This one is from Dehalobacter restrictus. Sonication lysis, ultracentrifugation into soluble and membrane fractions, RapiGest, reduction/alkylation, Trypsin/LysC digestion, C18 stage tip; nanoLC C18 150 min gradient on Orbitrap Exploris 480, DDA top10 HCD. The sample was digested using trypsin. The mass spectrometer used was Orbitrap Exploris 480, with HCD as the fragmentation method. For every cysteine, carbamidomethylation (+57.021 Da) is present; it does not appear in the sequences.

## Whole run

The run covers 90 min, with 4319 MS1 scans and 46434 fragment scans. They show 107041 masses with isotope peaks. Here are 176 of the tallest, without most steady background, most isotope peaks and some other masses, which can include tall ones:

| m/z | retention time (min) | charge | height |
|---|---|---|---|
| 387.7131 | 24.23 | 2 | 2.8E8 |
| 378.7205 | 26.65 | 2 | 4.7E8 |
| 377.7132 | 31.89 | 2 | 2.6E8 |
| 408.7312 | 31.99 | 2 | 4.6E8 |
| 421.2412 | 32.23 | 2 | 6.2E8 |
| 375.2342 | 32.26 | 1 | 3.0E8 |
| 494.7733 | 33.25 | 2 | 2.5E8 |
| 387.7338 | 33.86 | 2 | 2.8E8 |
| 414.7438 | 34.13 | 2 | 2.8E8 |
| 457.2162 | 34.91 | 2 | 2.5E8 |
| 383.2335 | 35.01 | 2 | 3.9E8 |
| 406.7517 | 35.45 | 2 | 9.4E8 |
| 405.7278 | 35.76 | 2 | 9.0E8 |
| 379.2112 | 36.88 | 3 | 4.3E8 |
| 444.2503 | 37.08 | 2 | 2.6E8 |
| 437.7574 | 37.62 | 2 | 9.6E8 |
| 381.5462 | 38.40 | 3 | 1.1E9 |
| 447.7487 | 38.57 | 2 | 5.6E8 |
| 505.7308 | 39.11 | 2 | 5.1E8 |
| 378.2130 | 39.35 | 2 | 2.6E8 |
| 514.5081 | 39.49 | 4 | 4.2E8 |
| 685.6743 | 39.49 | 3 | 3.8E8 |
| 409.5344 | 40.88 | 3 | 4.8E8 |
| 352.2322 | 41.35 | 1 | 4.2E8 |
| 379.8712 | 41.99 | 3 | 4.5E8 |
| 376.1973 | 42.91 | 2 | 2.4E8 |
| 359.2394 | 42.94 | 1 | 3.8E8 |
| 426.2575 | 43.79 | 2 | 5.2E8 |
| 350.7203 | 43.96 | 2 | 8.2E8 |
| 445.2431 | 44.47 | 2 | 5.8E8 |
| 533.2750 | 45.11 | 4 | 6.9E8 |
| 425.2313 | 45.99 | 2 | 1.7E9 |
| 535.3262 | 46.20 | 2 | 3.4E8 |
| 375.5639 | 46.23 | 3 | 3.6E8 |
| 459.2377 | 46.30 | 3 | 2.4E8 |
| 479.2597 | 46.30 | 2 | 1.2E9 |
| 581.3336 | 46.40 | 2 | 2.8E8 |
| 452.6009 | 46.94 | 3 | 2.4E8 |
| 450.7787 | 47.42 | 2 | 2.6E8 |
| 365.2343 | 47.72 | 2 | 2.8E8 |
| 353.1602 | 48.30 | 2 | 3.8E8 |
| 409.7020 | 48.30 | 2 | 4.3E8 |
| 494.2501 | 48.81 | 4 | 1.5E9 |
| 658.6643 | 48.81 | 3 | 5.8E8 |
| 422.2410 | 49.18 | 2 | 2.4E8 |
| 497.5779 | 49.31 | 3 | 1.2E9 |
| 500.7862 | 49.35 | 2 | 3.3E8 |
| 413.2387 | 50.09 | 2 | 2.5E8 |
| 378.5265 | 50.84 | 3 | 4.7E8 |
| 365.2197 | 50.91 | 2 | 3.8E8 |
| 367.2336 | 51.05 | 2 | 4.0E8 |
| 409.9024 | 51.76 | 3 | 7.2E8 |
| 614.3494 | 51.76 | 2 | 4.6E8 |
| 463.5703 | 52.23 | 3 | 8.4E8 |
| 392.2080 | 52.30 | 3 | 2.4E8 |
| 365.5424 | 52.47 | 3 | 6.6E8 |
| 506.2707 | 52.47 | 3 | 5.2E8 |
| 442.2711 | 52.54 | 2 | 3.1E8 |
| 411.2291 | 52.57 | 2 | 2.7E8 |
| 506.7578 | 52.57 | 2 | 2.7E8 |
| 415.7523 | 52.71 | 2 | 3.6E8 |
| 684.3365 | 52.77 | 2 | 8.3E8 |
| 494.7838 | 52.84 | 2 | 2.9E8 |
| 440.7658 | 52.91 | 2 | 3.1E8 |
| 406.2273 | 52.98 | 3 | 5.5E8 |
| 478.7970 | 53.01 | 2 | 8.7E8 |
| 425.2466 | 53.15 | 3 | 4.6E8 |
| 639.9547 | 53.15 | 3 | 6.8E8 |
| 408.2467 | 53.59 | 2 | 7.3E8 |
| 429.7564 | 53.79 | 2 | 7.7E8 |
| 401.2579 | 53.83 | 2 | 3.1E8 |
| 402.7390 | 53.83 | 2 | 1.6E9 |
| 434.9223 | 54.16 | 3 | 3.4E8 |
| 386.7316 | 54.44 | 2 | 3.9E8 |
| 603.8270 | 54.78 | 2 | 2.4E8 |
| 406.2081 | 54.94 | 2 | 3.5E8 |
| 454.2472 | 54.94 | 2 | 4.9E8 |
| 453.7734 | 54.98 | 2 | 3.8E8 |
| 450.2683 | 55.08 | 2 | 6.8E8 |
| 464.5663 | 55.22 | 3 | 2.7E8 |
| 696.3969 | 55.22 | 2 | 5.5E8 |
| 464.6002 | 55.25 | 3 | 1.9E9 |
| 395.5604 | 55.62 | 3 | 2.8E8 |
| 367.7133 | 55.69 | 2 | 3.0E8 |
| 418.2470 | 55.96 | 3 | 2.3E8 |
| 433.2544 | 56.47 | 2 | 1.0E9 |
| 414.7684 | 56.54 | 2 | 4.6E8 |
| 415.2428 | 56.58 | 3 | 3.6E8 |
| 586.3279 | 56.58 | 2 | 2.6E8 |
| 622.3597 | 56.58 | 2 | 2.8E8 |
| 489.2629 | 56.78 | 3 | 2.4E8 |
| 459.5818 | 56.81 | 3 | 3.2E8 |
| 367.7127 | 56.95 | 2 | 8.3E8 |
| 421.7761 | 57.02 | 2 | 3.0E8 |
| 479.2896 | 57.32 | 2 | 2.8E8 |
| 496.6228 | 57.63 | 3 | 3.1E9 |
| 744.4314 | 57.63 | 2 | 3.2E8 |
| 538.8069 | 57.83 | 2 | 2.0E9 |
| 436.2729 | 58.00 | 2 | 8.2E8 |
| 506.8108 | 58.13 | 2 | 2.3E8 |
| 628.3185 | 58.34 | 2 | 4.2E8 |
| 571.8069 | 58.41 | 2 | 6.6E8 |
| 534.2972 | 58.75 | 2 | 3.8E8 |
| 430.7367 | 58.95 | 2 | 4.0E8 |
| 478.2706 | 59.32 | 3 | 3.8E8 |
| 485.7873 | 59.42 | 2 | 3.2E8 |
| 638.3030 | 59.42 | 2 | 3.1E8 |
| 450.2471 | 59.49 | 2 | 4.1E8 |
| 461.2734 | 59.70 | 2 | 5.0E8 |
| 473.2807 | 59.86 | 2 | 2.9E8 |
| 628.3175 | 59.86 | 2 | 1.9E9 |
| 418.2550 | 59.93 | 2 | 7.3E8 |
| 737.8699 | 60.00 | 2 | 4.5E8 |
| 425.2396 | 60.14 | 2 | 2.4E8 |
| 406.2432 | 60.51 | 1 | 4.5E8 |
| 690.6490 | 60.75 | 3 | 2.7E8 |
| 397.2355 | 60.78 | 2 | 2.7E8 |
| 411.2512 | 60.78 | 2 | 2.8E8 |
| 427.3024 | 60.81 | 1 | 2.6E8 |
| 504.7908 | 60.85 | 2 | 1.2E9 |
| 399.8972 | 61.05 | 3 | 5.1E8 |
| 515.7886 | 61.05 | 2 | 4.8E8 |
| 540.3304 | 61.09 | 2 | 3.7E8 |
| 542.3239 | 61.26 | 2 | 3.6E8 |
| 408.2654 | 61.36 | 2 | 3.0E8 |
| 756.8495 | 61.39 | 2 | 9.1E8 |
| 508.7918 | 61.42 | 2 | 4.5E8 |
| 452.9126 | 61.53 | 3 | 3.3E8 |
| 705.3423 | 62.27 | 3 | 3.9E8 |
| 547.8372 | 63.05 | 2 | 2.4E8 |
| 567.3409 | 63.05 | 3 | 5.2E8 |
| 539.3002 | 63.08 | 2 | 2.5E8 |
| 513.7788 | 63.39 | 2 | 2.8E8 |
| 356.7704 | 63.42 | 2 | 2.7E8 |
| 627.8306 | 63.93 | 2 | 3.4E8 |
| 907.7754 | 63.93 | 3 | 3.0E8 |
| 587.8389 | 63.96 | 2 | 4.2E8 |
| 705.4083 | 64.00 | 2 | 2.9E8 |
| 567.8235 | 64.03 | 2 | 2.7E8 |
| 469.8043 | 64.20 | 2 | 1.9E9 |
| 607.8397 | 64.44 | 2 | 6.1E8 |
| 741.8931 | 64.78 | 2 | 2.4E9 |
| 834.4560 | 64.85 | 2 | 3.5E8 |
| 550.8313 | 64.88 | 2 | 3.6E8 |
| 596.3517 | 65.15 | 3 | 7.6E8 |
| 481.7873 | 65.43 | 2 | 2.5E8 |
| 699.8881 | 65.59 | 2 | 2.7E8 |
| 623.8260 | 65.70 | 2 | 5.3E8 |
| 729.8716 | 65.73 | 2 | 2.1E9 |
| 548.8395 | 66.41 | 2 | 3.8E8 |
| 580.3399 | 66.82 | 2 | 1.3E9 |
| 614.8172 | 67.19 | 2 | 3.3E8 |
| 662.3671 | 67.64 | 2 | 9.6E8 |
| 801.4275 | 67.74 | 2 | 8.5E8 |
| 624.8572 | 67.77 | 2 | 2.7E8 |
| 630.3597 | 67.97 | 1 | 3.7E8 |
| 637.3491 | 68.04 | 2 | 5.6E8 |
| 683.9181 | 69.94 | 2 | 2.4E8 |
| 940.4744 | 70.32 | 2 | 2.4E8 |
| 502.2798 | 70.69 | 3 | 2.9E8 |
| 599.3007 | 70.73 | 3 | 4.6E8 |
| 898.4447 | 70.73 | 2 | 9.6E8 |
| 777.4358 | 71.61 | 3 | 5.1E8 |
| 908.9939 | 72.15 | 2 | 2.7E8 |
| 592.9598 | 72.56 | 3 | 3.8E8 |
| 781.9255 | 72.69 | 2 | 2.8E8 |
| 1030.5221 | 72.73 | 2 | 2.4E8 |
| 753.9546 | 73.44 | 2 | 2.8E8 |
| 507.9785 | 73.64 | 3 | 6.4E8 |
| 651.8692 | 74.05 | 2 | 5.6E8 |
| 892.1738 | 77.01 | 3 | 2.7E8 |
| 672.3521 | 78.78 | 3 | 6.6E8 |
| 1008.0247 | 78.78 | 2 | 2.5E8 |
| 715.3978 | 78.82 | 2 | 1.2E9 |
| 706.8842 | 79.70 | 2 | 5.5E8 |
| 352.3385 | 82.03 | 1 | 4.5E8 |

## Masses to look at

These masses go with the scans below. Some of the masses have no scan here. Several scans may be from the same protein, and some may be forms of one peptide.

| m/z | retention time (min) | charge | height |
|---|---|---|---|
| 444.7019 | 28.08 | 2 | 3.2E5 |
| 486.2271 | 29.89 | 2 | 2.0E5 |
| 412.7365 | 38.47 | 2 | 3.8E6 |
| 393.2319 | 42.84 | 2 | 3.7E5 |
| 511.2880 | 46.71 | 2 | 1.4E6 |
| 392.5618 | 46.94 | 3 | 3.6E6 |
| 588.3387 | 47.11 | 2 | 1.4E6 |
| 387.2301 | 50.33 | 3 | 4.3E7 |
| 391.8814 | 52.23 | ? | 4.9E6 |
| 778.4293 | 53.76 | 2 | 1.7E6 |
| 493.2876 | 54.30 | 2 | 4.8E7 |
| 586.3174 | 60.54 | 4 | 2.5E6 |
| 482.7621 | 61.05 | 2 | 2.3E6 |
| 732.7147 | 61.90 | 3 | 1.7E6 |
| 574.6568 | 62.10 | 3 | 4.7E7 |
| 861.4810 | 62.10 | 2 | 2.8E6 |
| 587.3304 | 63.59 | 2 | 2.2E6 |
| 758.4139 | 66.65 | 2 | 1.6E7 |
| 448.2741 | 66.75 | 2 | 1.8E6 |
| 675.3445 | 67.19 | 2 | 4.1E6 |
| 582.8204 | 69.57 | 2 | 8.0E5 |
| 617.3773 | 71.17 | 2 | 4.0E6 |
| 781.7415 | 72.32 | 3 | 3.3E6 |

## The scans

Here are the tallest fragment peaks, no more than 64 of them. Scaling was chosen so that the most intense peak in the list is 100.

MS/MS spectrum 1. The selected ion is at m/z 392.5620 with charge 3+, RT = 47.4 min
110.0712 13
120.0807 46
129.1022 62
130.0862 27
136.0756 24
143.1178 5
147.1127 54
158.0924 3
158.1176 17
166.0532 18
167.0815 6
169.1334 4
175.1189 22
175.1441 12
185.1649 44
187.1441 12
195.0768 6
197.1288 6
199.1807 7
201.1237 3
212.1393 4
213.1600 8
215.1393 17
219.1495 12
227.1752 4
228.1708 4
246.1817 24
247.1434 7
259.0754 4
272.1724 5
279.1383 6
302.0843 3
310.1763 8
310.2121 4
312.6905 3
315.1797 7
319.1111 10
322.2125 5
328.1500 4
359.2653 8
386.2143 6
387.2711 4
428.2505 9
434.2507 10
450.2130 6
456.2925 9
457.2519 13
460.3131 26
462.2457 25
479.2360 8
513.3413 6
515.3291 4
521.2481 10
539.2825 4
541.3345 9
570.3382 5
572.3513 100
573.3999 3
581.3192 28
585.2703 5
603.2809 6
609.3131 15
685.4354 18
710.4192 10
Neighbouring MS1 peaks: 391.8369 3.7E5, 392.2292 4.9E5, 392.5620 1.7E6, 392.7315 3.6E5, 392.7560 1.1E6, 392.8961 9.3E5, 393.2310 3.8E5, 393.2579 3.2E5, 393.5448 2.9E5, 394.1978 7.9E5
Candidate: M[+15.9949]KPETLTLVK
P(correct): 0.99
Labelled peaks: 129.1022 y1-H2O, 147.1127 y1, 130.0862 y1-NH3, 460.3131 y4, 246.1817 y2, 359.2653 y3, 603.2809 b5, 585.2703 b5-H2O, 539.2825 b5-CH4SO, 228.1708 y2-H2O, 212.1393 b2-CH4SO, 573.3999 y5
Looks chimeric with: KADIIIAAM[+15.9949]GR, charge 3, m/z 392.23; its peaks: 175.1189 y1, 428.2505 b4, 450.2130 y4, 521.2481 y5, 541.3345 b5

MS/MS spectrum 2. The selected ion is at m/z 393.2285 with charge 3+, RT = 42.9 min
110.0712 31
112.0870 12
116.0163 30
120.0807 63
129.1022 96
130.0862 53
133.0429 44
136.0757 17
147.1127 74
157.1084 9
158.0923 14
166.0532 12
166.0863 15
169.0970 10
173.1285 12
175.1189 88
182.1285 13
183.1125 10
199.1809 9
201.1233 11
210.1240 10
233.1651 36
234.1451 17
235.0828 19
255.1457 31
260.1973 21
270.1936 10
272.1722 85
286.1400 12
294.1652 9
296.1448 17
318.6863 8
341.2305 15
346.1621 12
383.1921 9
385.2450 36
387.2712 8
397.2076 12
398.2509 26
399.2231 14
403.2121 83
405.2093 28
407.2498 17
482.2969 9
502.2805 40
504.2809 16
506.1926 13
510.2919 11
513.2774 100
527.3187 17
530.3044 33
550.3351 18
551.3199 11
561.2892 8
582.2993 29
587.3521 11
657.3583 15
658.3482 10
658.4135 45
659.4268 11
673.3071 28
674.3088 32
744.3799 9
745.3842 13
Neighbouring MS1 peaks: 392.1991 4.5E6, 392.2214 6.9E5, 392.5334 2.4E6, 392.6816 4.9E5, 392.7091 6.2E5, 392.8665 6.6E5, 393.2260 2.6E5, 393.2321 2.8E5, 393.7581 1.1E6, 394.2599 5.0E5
Candidate: RHLLPAVDEK
P(correct): 0.60
Labelled peaks: 129.1022 y1-H2O, 147.1127 y1, 130.0862 y1-NH3, 502.2805 y9-H2O^2, 385.2450 b7-H2O^2, 110.0712 immonium H, 407.2498 b3, 112.0870 immonium R-NH3, 658.3482 y6, 294.1652 b2, 561.2892 y5
Looks chimeric with: RLAGDCVMPR, charge 3, m/z 392.20; its peaks: 175.1189 y1, 270.1936 b2, 272.1722 y2, 341.2305 b3, 398.2509 b4, 403.2121 y3, 513.2774 b5, 673.3071 b6

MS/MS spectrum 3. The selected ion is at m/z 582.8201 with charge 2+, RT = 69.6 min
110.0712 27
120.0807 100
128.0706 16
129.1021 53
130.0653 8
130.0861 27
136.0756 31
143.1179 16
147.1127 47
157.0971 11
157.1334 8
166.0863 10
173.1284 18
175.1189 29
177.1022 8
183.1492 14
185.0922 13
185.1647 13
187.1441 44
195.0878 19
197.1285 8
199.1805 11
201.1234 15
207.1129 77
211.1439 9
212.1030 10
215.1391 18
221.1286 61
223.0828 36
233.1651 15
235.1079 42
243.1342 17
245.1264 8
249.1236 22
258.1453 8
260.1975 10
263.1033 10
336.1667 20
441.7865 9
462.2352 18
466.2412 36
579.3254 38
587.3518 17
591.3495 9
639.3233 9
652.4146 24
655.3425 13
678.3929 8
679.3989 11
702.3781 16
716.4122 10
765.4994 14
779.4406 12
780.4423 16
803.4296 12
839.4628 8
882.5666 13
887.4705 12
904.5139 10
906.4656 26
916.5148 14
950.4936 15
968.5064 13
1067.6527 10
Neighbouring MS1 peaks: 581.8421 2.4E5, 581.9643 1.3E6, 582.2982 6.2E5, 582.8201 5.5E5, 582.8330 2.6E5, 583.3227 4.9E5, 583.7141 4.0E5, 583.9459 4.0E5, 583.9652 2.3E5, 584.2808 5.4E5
Candidate: TFIELVWEK
P(correct): 0.65
Labelled peaks: 120.0807 immonium F, 221.1286 a2, 129.1021 y1-H2O, 147.1127 y1, 130.0861 y1-NH3, 249.1236 b2, 462.2352 y3, 916.5148 y7, 803.4296 y6, 258.1453 y2-H2O

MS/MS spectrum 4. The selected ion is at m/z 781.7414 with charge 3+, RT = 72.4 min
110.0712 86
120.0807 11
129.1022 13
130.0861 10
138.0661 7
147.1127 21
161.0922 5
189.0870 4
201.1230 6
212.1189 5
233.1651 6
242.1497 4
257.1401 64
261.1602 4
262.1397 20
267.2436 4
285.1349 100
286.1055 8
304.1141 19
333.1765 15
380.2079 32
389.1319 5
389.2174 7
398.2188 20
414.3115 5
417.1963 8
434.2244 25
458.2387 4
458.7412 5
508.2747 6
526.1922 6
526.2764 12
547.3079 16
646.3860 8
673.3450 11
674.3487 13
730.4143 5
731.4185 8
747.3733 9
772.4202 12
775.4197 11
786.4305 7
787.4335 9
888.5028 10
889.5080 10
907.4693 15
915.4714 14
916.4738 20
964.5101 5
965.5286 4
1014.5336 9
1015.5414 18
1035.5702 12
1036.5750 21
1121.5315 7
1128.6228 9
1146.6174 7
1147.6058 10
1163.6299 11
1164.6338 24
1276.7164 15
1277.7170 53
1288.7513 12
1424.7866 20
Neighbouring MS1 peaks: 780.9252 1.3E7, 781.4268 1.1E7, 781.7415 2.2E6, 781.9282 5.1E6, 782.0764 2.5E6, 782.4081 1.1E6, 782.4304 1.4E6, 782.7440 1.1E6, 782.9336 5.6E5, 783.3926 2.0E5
Candidate: TSDIIPMCHPLLLSGIDVSFK
P(correct): 0.90
Labelled peaks: 110.0712 immonium H, 147.1127 y1, 304.1141 b3, 907.4693 y16^2, 129.1022 y1-H2O, 1288.7513 y12, 120.0807 immonium F, 130.0861 y1-NH3, 417.1963 b4, 286.1055 b3-H2O, 526.1922 internal-PMCH, 389.1319 internal-PMC, 161.0922 a2, 965.5286 y9, 189.0870 b2
Looks chimeric with: HFIQFIEVLTADK, charge 2, m/z 780.93; its peaks: 262.1397 y2, 285.1349 b2, 333.1765 y3, 398.2188 b3, 434.2244 y4, 526.2764 b4, 547.3079 y5, 673.3450 b5, 775.4197 y7, 786.4305 b6, 888.5028 y8, 915.4714 b7, 1014.5336 b8, 1035.5702 y9, 1163.6299 y10, 1276.7164 y11

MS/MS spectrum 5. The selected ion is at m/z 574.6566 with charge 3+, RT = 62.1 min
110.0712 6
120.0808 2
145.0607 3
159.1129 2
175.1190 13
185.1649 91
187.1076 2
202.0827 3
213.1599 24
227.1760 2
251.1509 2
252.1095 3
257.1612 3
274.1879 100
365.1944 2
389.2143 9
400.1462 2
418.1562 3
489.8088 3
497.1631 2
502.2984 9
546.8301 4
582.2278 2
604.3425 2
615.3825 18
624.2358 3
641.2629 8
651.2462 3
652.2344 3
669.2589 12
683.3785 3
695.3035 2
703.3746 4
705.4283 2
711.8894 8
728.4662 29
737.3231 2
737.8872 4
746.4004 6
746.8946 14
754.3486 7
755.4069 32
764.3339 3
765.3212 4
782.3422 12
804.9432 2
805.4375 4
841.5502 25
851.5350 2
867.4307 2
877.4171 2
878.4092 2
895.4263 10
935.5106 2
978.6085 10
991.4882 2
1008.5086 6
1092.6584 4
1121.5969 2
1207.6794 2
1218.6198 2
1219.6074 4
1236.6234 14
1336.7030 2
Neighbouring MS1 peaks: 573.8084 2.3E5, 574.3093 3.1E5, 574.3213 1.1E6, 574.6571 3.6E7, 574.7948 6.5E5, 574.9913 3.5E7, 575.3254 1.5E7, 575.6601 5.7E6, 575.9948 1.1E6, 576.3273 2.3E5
Candidate: LVSGGTDNHLLLLDVR
P(correct): 0.50
Other candidates: LVSGGTDNHLILIDVR (0.50)
Mass alone cannot separate the I and L versions.
Labelled peaks (first sequence): 274.1879 y2, 185.1649 a2, 755.4069 y14^2, 728.4662 y6, 841.5502 y7, 213.1599 b2, 615.3825 y5, 746.8946 y14-NH3^2, 175.1190 y1, 978.6085 y8, 389.2143 y3, 502.2984 y4, 711.8894 y13^2, 110.0712 immonium H, 746.4004 y14-H2O^2, 805.4375 y15^2+i, 703.3746 y13-NH3^2, 1092.6584 y9, 546.8301 y9^2, 252.1095 internal-NH, 145.0607 internal-SG, 683.3785 y12^2, 257.1612 y2-NH3, 202.0827 internal-SGG, 489.8088 y8^2, 1207.6794 y10, 804.9432 y15^2, 251.1509 internal-HL, 187.1076 internal-VS, 227.1760 internal-LL, 159.1129 internal-VS-CO, 365.1944 internal-NHL, 604.3425 y10^2

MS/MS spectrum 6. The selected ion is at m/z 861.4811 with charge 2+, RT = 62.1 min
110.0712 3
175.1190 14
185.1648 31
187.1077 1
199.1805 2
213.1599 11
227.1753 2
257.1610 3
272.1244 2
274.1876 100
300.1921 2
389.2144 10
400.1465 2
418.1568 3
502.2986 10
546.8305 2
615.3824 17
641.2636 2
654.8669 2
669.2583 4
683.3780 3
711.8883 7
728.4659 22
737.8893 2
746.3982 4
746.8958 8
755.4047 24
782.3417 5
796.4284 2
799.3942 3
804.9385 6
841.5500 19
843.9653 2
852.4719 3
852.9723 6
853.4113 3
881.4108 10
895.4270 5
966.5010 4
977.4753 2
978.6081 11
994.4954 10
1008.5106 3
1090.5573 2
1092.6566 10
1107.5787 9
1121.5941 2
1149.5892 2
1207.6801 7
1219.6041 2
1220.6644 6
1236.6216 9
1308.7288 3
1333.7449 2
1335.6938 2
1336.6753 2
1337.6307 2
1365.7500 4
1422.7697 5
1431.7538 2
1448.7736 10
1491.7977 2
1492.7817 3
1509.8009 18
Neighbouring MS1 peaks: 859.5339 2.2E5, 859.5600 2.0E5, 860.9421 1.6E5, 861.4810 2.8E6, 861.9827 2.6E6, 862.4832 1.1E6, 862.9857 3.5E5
Candidate: LVSGGTDNHLLLLDVR
P(correct): 0.50
Other candidates: LVSGGTDNHLILIDVR (0.50)
Mass alone cannot separate the I and L versions.
Labelled peaks (first sequence): 274.1876 y2, 185.1648 a2, 755.4047 y14^2, 728.4659 y6, 841.5500 y7, 1509.8009 y14, 615.3824 y5, 175.1190 y1, 978.6081 y8, 213.1599 b2, 389.2144 y3, 994.4954 b10, 881.4108 b9, 502.2986 y4, 1448.7736 b14, 1092.6566 y9, 1107.5787 b11, 746.8958 y14-NH3^2, 711.8883 y13^2, 1207.6801 y10, 804.9385 y15^2, 852.9723 precursor-NH3^2, 1220.6644 b12, 1422.7697 y13, 746.3982 y14-H2O^2, 966.5010 a10, 1365.7500 y12, 852.4719 precursor-H2O^2, 683.3780 y12^2, 853.4113 a9, 1492.7817 y14-NH3, 1308.7288 y11, 257.1610 y2-NH3, 110.0712 immonium H, 1431.7538 b14-NH3, 546.8305 y9^2, 300.1921 b3, 1090.5573 b11-NH3, 977.4753 b10-NH3, 1333.7449 b13, 654.8669 y11^2, 796.4284 y15-NH3^2, 199.1805 internal-LL-CO, 1491.7977 y14-H2O, 227.1753 internal-LL, 187.1077 internal-VS

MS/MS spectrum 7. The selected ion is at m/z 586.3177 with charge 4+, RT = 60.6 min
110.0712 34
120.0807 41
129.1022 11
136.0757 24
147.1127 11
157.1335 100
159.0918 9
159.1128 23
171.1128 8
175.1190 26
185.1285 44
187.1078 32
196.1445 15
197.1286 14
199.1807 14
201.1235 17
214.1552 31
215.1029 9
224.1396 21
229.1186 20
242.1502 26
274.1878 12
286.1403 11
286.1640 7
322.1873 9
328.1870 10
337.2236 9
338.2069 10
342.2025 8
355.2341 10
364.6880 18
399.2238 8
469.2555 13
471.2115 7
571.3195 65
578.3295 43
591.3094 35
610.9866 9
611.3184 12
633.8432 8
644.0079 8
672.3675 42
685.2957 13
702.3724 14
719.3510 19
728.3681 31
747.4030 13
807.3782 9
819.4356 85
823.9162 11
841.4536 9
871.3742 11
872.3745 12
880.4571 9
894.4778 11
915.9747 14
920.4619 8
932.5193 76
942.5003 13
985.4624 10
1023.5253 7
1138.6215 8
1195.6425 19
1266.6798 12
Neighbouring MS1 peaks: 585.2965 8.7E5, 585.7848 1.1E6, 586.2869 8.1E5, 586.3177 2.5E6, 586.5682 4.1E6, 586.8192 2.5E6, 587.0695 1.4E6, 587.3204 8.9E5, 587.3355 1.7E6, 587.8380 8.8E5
Candidate: AILDVALNEHAGPVTIHSISER
P(correct): 0.99
Labelled peaks: 157.1335 a2, 185.1285 b2, 591.3094 y5, 110.0712 immonium H, 728.3681 y6, 175.1190 y1, 1195.6425 y11, 364.6880 y6^2, 915.9747 y17^2, 702.3724 y13^2, 942.5003 y8, 611.3184 y17^3+i, 1266.6798 y12, 823.9162 y15^2, 286.1403 internal-DVA, 328.1870 internal-LDV, 610.9866 y17^3, 841.4536 y7, 880.4571 y16^2, 1138.6215 y10, 633.8432 y12^2, 644.0079 y18^3, 399.2238 internal-LDVA, 342.2025 internal-ILD

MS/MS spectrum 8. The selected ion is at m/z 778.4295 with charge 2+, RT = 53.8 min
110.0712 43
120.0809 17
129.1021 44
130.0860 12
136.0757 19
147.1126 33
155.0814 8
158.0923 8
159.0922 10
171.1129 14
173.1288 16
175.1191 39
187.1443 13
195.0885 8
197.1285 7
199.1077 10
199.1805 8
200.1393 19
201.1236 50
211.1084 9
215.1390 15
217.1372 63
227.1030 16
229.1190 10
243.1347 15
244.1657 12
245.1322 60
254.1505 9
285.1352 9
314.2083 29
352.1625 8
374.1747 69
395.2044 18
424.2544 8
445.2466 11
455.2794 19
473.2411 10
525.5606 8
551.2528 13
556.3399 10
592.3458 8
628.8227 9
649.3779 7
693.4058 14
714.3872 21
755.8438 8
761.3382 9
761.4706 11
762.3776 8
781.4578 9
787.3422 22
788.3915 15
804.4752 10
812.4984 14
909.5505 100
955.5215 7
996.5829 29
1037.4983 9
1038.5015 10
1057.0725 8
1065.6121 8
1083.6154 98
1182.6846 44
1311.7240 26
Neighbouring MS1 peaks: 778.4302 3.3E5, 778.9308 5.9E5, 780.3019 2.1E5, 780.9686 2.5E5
Candidate: no peptide assigned

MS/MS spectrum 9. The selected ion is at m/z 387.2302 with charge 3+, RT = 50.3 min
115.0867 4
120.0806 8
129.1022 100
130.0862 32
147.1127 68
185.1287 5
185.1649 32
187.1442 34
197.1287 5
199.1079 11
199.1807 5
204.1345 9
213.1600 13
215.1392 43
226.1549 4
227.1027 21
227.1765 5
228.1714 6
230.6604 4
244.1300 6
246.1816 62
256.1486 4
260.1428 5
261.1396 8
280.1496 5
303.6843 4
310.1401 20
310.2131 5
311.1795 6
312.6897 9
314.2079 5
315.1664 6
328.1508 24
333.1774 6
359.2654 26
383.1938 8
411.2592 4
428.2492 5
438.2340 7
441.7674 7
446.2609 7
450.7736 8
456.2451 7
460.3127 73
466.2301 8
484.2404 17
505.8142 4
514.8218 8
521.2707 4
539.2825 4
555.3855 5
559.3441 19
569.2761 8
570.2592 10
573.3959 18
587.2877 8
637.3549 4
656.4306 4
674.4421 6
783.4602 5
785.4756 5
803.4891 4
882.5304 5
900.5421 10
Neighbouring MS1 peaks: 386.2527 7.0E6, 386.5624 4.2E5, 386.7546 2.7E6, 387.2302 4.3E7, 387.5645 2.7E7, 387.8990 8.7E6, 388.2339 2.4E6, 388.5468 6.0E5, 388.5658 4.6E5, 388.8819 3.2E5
Against scan 1, the neutral mass is about 16.00 Da lighter. Shared peaks include scan 1's y1, y2, y3, y4 and y5. Moved by the same mass: that scan's b5 to 587.2877.
Candidate: MKPETLTLVK
P(correct): 0.99
Labelled peaks: 129.1022 y1-H2O, 460.3127 y4, 147.1127 y1, 246.1816 y2, 215.1392 internal-TL, 187.1442 internal-TL-CO, 130.0862 y1-NH3, 185.1649 internal-LV-CO, 359.2654 y3, 328.1508 internal-PET, 227.1027 internal-PE, 310.1401 internal-PET-H2O, 573.3959 y5, 213.1600 internal-LV, 199.1079 internal-PE-CO, 900.5421 y8, 570.2592 b5-NH3, 587.2877 b5, 569.2761 b5-H2O, 514.8218 y9^2, 450.7736 y8^2, 456.2451 internal-KPET, 441.7674 y8-H2O^2, 674.4421 y6, 228.1714 y2-H2O, 260.1428 b2, 197.1287 internal-TL-H2O, 555.3855 y5-H2O, 785.4756 y7-H2O, 882.5304 y8-H2O, 314.2079 internal-TLV, 803.4891 y7, 226.1549 internal-KP, 505.8142 y9-H2O^2, 230.6604 y4^2, 656.4306 y6-H2O

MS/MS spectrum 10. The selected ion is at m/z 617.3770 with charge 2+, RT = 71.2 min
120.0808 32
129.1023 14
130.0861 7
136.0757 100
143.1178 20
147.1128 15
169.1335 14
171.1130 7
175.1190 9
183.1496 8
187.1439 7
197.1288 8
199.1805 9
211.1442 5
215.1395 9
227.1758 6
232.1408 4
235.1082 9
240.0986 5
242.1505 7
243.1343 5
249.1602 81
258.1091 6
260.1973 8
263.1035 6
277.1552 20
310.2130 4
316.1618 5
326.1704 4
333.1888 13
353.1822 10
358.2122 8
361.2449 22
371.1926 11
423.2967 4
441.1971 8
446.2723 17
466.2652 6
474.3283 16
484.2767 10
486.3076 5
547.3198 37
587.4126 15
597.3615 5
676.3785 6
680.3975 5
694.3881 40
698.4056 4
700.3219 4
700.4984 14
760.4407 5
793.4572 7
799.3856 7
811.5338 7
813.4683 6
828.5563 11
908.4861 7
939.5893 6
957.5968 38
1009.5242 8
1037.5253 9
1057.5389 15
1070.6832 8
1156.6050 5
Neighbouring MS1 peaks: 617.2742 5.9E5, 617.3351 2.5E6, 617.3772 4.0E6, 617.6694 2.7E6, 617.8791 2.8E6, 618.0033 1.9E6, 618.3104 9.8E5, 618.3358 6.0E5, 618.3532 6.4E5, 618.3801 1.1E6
Candidate: YLEQLLITLK
P(correct): 0.99
Labelled peaks: 136.0757 immonium Y, 249.1602 a2, 957.5968 y8, 361.2449 y3, 277.1552 b2, 474.3283 y4, 147.1128 y1, 587.4126 y5, 129.1023 y1-H2O, 700.4984 y6, 371.1926 internal-LEQ, 828.5563 y7, 353.1822 internal-LEQ-H2O, 484.2767 internal-LEQL, 215.1395 internal-IT, 199.1805 internal-LL-CO, 260.1973 y2, 1070.6832 y9, 197.1288 internal-IT-H2O, 242.1505 internal-QL, 187.1439 internal-IT-CO, 811.5338 y7-NH3, 130.0861 y1-NH3, 258.1091 internal-EQ, 227.1758 internal-LL, 939.5893 y8-H2O, 240.0986 internal-EQ-H2O, 243.1343 internal-LE

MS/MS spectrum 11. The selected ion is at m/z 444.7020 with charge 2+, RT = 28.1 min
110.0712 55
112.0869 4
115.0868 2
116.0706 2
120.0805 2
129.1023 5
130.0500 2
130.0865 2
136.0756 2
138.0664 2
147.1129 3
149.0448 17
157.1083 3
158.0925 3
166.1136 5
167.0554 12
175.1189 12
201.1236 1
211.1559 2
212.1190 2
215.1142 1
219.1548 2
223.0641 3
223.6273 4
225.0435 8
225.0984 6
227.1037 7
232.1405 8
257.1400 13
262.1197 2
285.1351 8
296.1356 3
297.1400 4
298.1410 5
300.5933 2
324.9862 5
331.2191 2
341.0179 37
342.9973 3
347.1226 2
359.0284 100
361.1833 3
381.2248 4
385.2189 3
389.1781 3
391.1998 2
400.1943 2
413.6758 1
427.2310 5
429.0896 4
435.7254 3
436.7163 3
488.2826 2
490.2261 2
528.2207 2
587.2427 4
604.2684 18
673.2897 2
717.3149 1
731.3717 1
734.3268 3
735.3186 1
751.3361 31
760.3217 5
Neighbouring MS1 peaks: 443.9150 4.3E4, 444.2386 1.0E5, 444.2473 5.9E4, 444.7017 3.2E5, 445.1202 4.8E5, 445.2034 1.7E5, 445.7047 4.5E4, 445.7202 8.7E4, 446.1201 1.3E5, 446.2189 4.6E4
Candidate: HFNEEGR
P(correct): 0.99
Labelled peaks: 110.0712 immonium H, 751.3361 y6, 604.2684 y5, 257.1400 a2, 175.1189 y1, 285.1351 b2, 232.1405 y2, 587.2427 y5-NH3, 112.0869 immonium R-NH3, 158.0925 y1-NH3, 361.1833 y3, 157.1083 y1-H2O, 490.2261 y4, 120.0805 immonium F, 528.2207 b4, 215.1142 y2-NH3

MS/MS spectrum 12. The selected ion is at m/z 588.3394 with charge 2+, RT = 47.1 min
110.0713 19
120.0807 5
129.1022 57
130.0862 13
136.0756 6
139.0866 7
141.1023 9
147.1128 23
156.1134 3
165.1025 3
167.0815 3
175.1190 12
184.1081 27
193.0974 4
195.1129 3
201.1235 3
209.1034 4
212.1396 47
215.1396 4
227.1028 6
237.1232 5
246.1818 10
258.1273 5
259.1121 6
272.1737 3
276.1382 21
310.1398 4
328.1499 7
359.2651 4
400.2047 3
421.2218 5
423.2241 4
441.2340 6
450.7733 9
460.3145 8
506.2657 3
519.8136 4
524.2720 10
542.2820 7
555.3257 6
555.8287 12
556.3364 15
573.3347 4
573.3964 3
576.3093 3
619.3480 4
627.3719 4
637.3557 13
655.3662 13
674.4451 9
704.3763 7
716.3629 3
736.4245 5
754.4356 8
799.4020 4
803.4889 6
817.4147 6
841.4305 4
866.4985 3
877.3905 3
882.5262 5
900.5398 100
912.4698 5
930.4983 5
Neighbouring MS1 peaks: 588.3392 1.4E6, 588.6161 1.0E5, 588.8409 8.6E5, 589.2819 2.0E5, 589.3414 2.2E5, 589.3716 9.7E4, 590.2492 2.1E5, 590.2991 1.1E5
Same neutral mass as scan 1, at another charge and at about the same time. Recurring here: that scan's y1, y2, y3, y4 and y5.
Candidate: M[+15.9949]KPETLTLVK
P(correct): 0.99
Labelled peaks: 900.5398 y8, 129.1022 y1-H2O, 212.1396 b2-CH4SO, 147.1128 y1, 276.1382 b2, 556.3364 precursor-CH4SO^2, 130.0862 y1-NH3, 655.3662 internal-PETLTL, 246.1818 y2, 450.7733 y8^2, 674.4451 y6, 460.3145 y4, 542.2820 internal-PETLT, 328.1499 internal-PET, 817.4147 b7, 803.4889 y7, 259.1121 b2-NH3, 441.2340 internal-PETL, 930.4983 b8, 258.1273 b2-H2O, 882.5262 y8-H2O, 359.2651 y3, 799.4020 b7-H2O, 310.1398 internal-PET-H2O, 400.2047 b7-H2O^2, 573.3964 y5, 716.3629 b6, 866.4985 b8-CH4SO

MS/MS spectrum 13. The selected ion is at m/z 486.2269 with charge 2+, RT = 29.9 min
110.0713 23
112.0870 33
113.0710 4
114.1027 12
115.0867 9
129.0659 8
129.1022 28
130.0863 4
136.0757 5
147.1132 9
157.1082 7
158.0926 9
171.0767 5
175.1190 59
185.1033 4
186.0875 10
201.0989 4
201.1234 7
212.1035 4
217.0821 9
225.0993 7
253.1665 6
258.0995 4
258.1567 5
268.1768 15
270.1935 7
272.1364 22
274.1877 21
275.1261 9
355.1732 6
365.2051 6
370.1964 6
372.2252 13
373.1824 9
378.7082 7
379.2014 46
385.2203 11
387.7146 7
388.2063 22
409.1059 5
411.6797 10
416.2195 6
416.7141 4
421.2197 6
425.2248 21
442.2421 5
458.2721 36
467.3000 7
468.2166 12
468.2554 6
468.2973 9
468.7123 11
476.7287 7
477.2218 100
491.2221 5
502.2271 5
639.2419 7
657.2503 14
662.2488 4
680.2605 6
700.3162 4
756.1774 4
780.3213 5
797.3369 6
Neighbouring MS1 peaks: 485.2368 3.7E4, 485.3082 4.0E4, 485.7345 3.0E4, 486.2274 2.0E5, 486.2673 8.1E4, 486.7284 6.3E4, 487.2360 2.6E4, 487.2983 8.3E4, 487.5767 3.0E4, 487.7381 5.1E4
Candidate: no confident match

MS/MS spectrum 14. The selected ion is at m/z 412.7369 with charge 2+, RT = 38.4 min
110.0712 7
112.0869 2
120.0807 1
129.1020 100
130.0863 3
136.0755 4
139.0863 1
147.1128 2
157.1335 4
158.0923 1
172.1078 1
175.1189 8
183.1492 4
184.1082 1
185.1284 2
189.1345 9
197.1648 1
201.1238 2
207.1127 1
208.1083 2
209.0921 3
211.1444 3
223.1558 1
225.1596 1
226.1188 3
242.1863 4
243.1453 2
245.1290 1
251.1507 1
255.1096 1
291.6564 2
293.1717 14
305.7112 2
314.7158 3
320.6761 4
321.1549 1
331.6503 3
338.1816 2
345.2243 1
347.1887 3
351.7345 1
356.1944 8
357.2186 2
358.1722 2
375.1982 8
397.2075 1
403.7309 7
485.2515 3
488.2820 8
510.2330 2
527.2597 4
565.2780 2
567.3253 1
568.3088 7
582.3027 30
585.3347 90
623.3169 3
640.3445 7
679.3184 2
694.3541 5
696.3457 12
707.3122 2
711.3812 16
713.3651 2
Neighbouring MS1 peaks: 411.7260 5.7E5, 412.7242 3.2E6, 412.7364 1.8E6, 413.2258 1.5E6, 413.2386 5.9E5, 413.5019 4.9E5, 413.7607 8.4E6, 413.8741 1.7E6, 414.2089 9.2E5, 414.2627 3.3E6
Candidate: unassigned

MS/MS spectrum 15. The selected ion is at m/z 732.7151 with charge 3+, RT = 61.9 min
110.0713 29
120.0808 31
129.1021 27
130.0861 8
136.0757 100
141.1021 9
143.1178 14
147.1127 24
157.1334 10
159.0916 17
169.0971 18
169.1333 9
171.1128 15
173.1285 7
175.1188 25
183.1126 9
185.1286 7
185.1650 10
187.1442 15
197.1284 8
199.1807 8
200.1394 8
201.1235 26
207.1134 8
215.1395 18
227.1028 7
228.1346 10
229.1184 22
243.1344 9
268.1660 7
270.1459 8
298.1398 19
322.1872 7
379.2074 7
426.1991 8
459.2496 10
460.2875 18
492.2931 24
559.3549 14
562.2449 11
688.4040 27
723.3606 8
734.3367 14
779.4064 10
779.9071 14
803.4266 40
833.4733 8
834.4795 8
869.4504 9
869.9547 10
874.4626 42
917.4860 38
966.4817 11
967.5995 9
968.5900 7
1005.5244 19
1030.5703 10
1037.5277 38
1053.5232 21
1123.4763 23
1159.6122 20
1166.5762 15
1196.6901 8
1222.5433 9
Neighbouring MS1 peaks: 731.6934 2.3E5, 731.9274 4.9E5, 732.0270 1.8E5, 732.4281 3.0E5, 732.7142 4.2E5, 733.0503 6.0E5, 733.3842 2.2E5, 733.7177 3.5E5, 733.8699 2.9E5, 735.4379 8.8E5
Candidate: IAHGLPVGGDLEYADEVTIAR
P(correct): 0.99
Labelled peaks: 136.0757 immonium Y, 874.4626 y8, 803.4266 y7, 917.4860 b10, 1037.5277 y9, 110.0713 immonium H, 201.1235 internal-VT, 175.1188 y1, 492.2931 b5, 229.1184 internal-DL, 1159.6122 b12, 460.2875 y4, 215.1395 internal-TI, 1166.5762 y10, 171.1128 internal-GL, 187.1442 internal-TI-CO, 143.1178 internal-GL-CO, 559.3549 y5, 1030.5703 b11, 157.1334 a2, 459.2496 b10^2, 243.1344 internal-LE, 183.1126 internal-VT-H2O, 169.1333 internal-PV-CO, 426.1991 internal-PVGGD, 197.1284 internal-PV, 379.2074 b4, 322.1872 b3, 173.1285 internal-VT-CO, 268.1660 internal-GLP, 185.1286 b2

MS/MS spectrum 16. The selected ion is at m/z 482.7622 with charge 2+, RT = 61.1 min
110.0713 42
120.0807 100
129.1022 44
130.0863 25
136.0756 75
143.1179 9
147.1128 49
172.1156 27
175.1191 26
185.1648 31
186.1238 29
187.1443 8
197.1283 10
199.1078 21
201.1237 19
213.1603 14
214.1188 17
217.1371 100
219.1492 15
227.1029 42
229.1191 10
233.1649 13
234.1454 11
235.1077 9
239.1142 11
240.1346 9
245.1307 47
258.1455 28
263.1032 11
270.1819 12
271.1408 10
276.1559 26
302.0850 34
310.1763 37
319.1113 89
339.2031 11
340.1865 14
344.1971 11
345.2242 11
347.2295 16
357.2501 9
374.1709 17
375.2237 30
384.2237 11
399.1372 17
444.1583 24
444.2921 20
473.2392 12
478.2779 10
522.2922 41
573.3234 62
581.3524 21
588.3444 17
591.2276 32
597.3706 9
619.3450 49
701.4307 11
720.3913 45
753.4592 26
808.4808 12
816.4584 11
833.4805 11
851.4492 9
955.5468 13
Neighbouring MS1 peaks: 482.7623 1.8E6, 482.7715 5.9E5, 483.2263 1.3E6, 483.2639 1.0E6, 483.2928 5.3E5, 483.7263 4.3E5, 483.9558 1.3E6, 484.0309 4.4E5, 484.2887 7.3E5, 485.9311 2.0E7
Candidate: MLFPEISK
P(correct): 0.90
Labelled peaks: 120.0807 immonium F, 217.1371 a2, 573.3234 y5, 147.1128 y1, 245.1307 b2, 720.3913 y6, 129.1022 y1-H2O, 130.0863 y1-NH3, 374.1709 internal-FPE, 347.2295 y3, 340.1865 internal-PEI, 234.1454 y2, 816.4584 y7-NH3, 833.4805 y7
Looks chimeric with: YPEVFNLHVAVR, charge 3, m/z 481.93; its peaks: 175.1191 y1, 345.2242 y3, 444.2921 y4, 581.3524 y5, 808.4808 y7, 955.5468 y8

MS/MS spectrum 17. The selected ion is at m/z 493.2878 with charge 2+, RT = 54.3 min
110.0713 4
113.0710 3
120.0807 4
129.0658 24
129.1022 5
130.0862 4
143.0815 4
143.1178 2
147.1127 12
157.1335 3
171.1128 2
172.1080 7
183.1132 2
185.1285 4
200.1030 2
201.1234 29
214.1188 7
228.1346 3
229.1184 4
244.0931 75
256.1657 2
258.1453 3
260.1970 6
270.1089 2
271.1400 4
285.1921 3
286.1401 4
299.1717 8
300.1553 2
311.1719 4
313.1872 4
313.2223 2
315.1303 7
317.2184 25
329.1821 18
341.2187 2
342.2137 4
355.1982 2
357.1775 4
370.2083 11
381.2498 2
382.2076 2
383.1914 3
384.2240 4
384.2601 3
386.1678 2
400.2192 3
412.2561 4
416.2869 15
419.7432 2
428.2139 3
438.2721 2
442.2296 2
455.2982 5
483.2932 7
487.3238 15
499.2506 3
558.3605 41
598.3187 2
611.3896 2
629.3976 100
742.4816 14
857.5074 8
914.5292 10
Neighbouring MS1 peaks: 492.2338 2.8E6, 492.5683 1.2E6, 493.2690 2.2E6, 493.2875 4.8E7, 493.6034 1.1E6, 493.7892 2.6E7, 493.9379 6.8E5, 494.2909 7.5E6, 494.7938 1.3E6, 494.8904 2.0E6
Candidate: AGDIAAAVGIK
P(correct): 0.50
Other candidates: AGDIAAAVGLK (0.50)
Mass alone cannot separate the I and L versions.
Labelled peaks (first sequence): 629.3976 y7, 244.0931 b3, 558.3605 y6, 201.1234 internal-DI-CO, 317.2184 y3, 129.0658 b2, 329.1821 a4, 487.3238 y5, 416.2869 y4, 742.4816 y8, 147.1127 y1, 914.5292 y10, 857.5074 y9, 299.1717 internal-AAVG, 214.1188 internal-AAA, 260.1970 y2, 129.1022 y1-H2O, 313.1872 internal-AAAV, 143.0815 internal-AA, 130.0862 y1-NH3, 286.1401 internal-GDI, 229.1184 internal-DI, 185.1285 internal-IA, 357.1775 b4, 428.2139 b5, 499.2506 b6, 400.2192 a5, 157.1335 internal-IA-CO, 228.1346 internal-AVG, 256.1657 internal-IAA, 143.1178 internal-AV-CO, 341.2187 internal-AVGI, 300.1553 internal-DIA, 171.1128 internal-AV

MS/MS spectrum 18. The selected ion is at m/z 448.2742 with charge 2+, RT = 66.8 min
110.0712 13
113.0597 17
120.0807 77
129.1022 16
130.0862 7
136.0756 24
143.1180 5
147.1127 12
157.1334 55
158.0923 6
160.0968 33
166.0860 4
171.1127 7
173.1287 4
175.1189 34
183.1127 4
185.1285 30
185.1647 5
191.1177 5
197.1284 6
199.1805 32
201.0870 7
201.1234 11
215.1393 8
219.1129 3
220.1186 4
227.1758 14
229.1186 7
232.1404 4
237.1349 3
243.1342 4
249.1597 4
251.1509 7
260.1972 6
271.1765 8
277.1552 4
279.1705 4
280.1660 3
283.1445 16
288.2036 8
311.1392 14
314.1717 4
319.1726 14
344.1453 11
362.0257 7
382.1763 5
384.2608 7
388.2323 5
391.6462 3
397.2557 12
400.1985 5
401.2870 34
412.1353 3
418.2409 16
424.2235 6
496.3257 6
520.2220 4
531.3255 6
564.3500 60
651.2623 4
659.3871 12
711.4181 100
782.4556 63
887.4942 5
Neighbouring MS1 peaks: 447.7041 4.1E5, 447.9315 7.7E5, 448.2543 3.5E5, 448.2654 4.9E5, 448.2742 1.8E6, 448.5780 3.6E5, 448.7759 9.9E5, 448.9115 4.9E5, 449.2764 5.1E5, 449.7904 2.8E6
Candidate: LAFYLLR
P(correct): 0.99
Labelled peaks: 711.4181 y5, 120.0807 immonium F, 782.4556 y6, 564.3500 y4, 157.1334 a2, 401.2870 y3, 175.1189 y1, 199.1805 internal-LL-CO, 185.1285 b2, 136.0756 immonium Y, 283.1445 internal-FY-CO, 227.1758 internal-LL, 311.1392 internal-FY, 288.2036 y2, 271.1765 y2-NH3, 384.2608 y3-NH3, 158.0923 y1-NH3, 424.2235 internal-FYL, 191.1177 internal-AF-CO, 382.1763 internal-AFY, 249.1597 internal-YL-CO, 277.1552 internal-YL, 219.1129 internal-AF

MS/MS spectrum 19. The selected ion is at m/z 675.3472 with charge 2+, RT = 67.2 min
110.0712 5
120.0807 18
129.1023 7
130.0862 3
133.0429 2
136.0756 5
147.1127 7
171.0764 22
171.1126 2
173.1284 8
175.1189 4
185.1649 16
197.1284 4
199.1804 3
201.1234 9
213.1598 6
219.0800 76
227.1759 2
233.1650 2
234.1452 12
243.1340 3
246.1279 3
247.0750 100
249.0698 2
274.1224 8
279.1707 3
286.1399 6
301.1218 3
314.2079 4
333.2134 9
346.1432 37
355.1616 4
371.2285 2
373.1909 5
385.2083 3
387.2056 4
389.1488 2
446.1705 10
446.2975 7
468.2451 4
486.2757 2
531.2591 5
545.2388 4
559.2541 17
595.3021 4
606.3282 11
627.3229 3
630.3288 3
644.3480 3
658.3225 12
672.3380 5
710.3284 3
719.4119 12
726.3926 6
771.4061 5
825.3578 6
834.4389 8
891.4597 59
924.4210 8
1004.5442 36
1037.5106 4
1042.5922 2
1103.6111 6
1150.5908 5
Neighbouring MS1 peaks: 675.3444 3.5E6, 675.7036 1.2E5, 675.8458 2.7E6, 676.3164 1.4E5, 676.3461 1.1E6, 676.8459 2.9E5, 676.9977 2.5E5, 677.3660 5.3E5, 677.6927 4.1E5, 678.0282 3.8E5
Candidate: DMVIGDICLVSK
P(correct): 0.99
Labelled peaks: 247.0750 b2, 219.0800 a2, 891.4597 y8, 346.1432 b3, 1004.5442 y9, 185.1649 internal-VI-CO, 234.1452 y2, 719.4119 y6, 606.3282 y5, 446.1705 internal-GDIC, 333.2134 y3, 274.1224 internal-IC, 834.4389 y7, 147.1127 y1, 446.2975 y4, 129.1023 y1-H2O, 286.1399 internal-IGD, 213.1598 internal-VI, 1103.6111 y10, 373.1909 internal-CLV, 387.2056 internal-ICL, 385.2083 internal-VIGD, 246.1279 internal-IC-CO, 130.0862 y1-NH3, 389.1488 internal-DIC, 171.1126 internal-IG, 486.2757 internal-ICLV, 133.0429 immonium C(cam)
Looks chimeric with: TVLLVDDAAFMR, charge 2, m/z 675.86; its peaks: 175.1189 y1, 201.1234 b2, 314.2079 b3, 595.3021 y5, 710.3284 y6, 825.3578 y7, 924.4210 y8, 1037.5106 y9, 1150.5908 y10

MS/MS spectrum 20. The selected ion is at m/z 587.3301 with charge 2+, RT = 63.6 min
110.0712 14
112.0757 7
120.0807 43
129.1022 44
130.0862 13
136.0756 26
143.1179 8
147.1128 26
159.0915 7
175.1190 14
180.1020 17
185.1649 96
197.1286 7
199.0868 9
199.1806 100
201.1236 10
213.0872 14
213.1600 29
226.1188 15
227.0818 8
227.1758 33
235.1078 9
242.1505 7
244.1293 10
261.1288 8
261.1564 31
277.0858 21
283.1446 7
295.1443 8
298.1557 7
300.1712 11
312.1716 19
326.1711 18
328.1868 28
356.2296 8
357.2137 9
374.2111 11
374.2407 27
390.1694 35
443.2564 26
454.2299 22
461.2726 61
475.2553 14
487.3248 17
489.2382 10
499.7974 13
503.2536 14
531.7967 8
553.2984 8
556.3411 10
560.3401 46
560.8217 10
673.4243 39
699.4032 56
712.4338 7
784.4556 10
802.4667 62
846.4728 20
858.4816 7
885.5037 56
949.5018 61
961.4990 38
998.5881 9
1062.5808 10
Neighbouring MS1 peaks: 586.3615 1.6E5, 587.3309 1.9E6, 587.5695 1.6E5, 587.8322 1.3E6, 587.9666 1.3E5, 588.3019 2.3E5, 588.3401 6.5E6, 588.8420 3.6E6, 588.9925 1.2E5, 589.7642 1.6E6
Candidate: LVDFPDIQVK
P(correct): 0.99
Labelled peaks: 185.1649 a2, 699.4032 y6, 129.1022 y1-H2O, 120.0807 immonium F, 961.4990 y8, 213.1600 b2, 328.1868 b3, 374.2407 y3, 147.1128 y1, 454.2299 internal-PDIQ, 846.4728 y7, 326.1711 internal-PDI, 487.3248 y4, 475.2553 b4, 130.0862 y1-NH3, 357.2137 y3-NH3, 553.2984 internal-PDIQV, 356.2296 y3-H2O

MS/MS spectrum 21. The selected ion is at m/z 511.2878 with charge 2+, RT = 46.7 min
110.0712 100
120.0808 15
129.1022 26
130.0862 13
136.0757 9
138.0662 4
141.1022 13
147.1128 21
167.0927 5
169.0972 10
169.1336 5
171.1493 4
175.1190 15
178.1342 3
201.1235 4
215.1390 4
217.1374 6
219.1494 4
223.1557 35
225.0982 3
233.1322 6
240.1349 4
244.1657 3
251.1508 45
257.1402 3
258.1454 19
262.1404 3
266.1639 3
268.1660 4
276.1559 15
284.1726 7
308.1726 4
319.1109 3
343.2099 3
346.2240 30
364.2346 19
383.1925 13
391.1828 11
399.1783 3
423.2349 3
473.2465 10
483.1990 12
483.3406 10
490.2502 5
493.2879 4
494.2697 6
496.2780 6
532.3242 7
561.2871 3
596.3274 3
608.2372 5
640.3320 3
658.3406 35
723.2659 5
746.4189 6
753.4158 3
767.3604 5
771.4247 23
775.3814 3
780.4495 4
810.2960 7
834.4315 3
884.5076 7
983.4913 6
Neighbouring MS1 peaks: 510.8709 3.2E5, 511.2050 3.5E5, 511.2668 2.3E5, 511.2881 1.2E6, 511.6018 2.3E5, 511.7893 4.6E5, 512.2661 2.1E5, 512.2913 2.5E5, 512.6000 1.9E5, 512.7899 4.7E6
Candidate: HLLPAVDEK
P(correct): 0.99
Labelled peaks: 110.0712 immonium H, 251.1508 b2, 658.3406 y6, 223.1557 a2, 346.2240 b3-H2O, 129.1022 y1-H2O, 771.4247 y7, 147.1128 y1, 364.2346 b3, 258.1454 y2-H2O, 276.1559 y2, 141.1022 internal-PA-CO, 383.1925 internal-PAVD, 130.0862 y1-NH3, 391.1828 y3, 169.0972 internal-PA, 884.5076 y8, 532.3242 b5, 746.4189 b7, 490.2502 y4, 268.1660 internal-PAV, 640.3320 y6-H2O, 561.2871 y5, 753.4158 y7-H2O

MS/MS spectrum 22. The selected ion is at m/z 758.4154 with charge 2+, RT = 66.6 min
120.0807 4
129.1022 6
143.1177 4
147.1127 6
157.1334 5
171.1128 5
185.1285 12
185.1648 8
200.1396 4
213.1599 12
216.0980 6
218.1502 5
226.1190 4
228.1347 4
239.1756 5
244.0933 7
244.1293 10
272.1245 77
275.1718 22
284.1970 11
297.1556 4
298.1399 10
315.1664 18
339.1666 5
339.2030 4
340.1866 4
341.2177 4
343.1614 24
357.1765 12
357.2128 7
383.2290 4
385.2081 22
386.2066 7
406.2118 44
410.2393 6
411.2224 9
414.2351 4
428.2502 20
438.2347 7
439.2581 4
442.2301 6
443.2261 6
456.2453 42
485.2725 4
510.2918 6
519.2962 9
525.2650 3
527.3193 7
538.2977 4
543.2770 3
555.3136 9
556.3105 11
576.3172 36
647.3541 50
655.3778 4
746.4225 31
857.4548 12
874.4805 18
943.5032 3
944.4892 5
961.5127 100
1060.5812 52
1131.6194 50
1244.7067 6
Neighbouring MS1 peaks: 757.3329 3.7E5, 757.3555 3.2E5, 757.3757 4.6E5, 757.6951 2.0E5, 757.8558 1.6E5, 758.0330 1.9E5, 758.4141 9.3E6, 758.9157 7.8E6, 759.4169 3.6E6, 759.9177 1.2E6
Candidate: GDVLAVSQVAGIMGAK
P(correct): 0.99
Labelled peaks: 961.5127 y10, 272.1245 b3, 1060.5812 y11, 647.3541 y7, 1131.6194 y12, 406.2118 y4, 456.2453 b5, 576.3172 y6, 746.4225 y8, 385.2081 b4, 275.1718 y3, 428.2502 a5, 315.1664 internal-VSQ, 874.4805 y9, 213.1599 internal-VL, 857.4548 y9-NH3, 185.1285 internal-LA, 284.1970 internal-VLA, 244.1293 a3, 555.3136 b6, 519.2962 y5, 185.1648 internal-VL-CO, 438.2347 b5-H2O, 527.3193 a6, 357.2128 a4, 386.2066 internal-AVSQ, 147.1127 y1, 216.0980 internal-SQ, 1244.7067 y13, 129.1022 y1-H2O, 171.1128 internal-AV, 944.4892 y10-NH3, 218.1502 y2, 157.1334 internal-LA-CO, 143.1177 internal-AV-CO, 414.2351 internal-VSQV, 228.1347 internal-QV, 200.1396 y2-H2O, 297.1556 internal-VSQ-H2O, 341.2177 internal-VAGI, 943.5032 y10-H2O

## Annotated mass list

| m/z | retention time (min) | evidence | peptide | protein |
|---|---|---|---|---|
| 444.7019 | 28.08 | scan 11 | HFNEEGR | moaC |
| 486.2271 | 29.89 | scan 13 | no label | - |
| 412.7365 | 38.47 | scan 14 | no label | - |
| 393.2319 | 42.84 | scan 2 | RHLLPAVDEK (uncertain) | (Fe-S)-binding protein (A0A857DJ85), if the peptide is right |
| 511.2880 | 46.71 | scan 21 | HLLPAVDEK | (Fe-S)-binding protein (A0A857DJ85) |
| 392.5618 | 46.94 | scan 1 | M[+15.9949]KPETLTLVK | moaC |
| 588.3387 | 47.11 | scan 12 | M[+15.9949]KPETLTLVK | moaC |
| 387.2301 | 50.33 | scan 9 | MKPETLTLVK | moaC |
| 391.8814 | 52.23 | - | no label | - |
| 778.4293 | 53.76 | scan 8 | no label | - |
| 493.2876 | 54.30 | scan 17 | AGDIAAAVGIK (I or L uncertain) | - |
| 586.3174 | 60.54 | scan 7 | AILDVALNEHAGPVTIHSISER | Rrf2 family transcriptional regulator (A0A857DJD7) |
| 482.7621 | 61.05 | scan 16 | MLFPEISK | (Fe-S)-binding protein (A0A857DJ85) |
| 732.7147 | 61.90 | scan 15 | IAHGLPVGGDLEYADEVTIAR | recR |
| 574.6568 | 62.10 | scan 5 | LVSGGTDNHLLLLDVR (I or L uncertain) | - |
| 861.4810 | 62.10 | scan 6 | LVSGGTDNHLLLLDVR (I or L uncertain) | - |
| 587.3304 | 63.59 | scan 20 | LVDFPDIQVK | (Fe-S)-binding protein (A0A857DJ85) |
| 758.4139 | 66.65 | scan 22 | GDVLAVSQVAGIMGAK | moaC |
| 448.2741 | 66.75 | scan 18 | LAFYLLR | recR |
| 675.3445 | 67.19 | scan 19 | DMVIGDICLVSK | moaC |
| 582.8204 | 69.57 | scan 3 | TFIELVWEK (uncertain) | (Fe-S)-binding protein (A0A857DJ85), if the peptide is right |
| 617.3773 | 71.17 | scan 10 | YLEQLLITLK | Rrf2 family transcriptional regulator (A0A857DJD7) |
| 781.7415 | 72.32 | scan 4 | TSDIIPMCHPLLLSGIDVSFK | moaC |

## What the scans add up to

- Scans 1, 4, 9, 11, 12, 19 and 22: 5 peptides of Cyclic pyranopterin monophosphate synthase (moaC, A0A857DKI8). These scans cover residues 6-12, 36-45, 52-67, 69-89 and 136-147 of its 162 residues.
- Scans 7 and 10: 2 peptides of Rrf2 family transcriptional regulator (GQ588_12580, A0A857DJD7). These scans cover residues 13-34 and 41-50 of its 149 residues.
- Scans 15 and 18: 2 peptides of Recombination protein RecR (recR, A0A857DEM9). These scans cover residues 31-37 and 170-190 of its 198 residues.
- Scans 16, 20 and 21: 3 peptides of (Fe-S)-binding protein (GQ588_08490, A0A857DJ85). These scans cover residues 188-197, 208-216 and 267-274 of its 328 residues. Scans 2 and 3 may belong here too.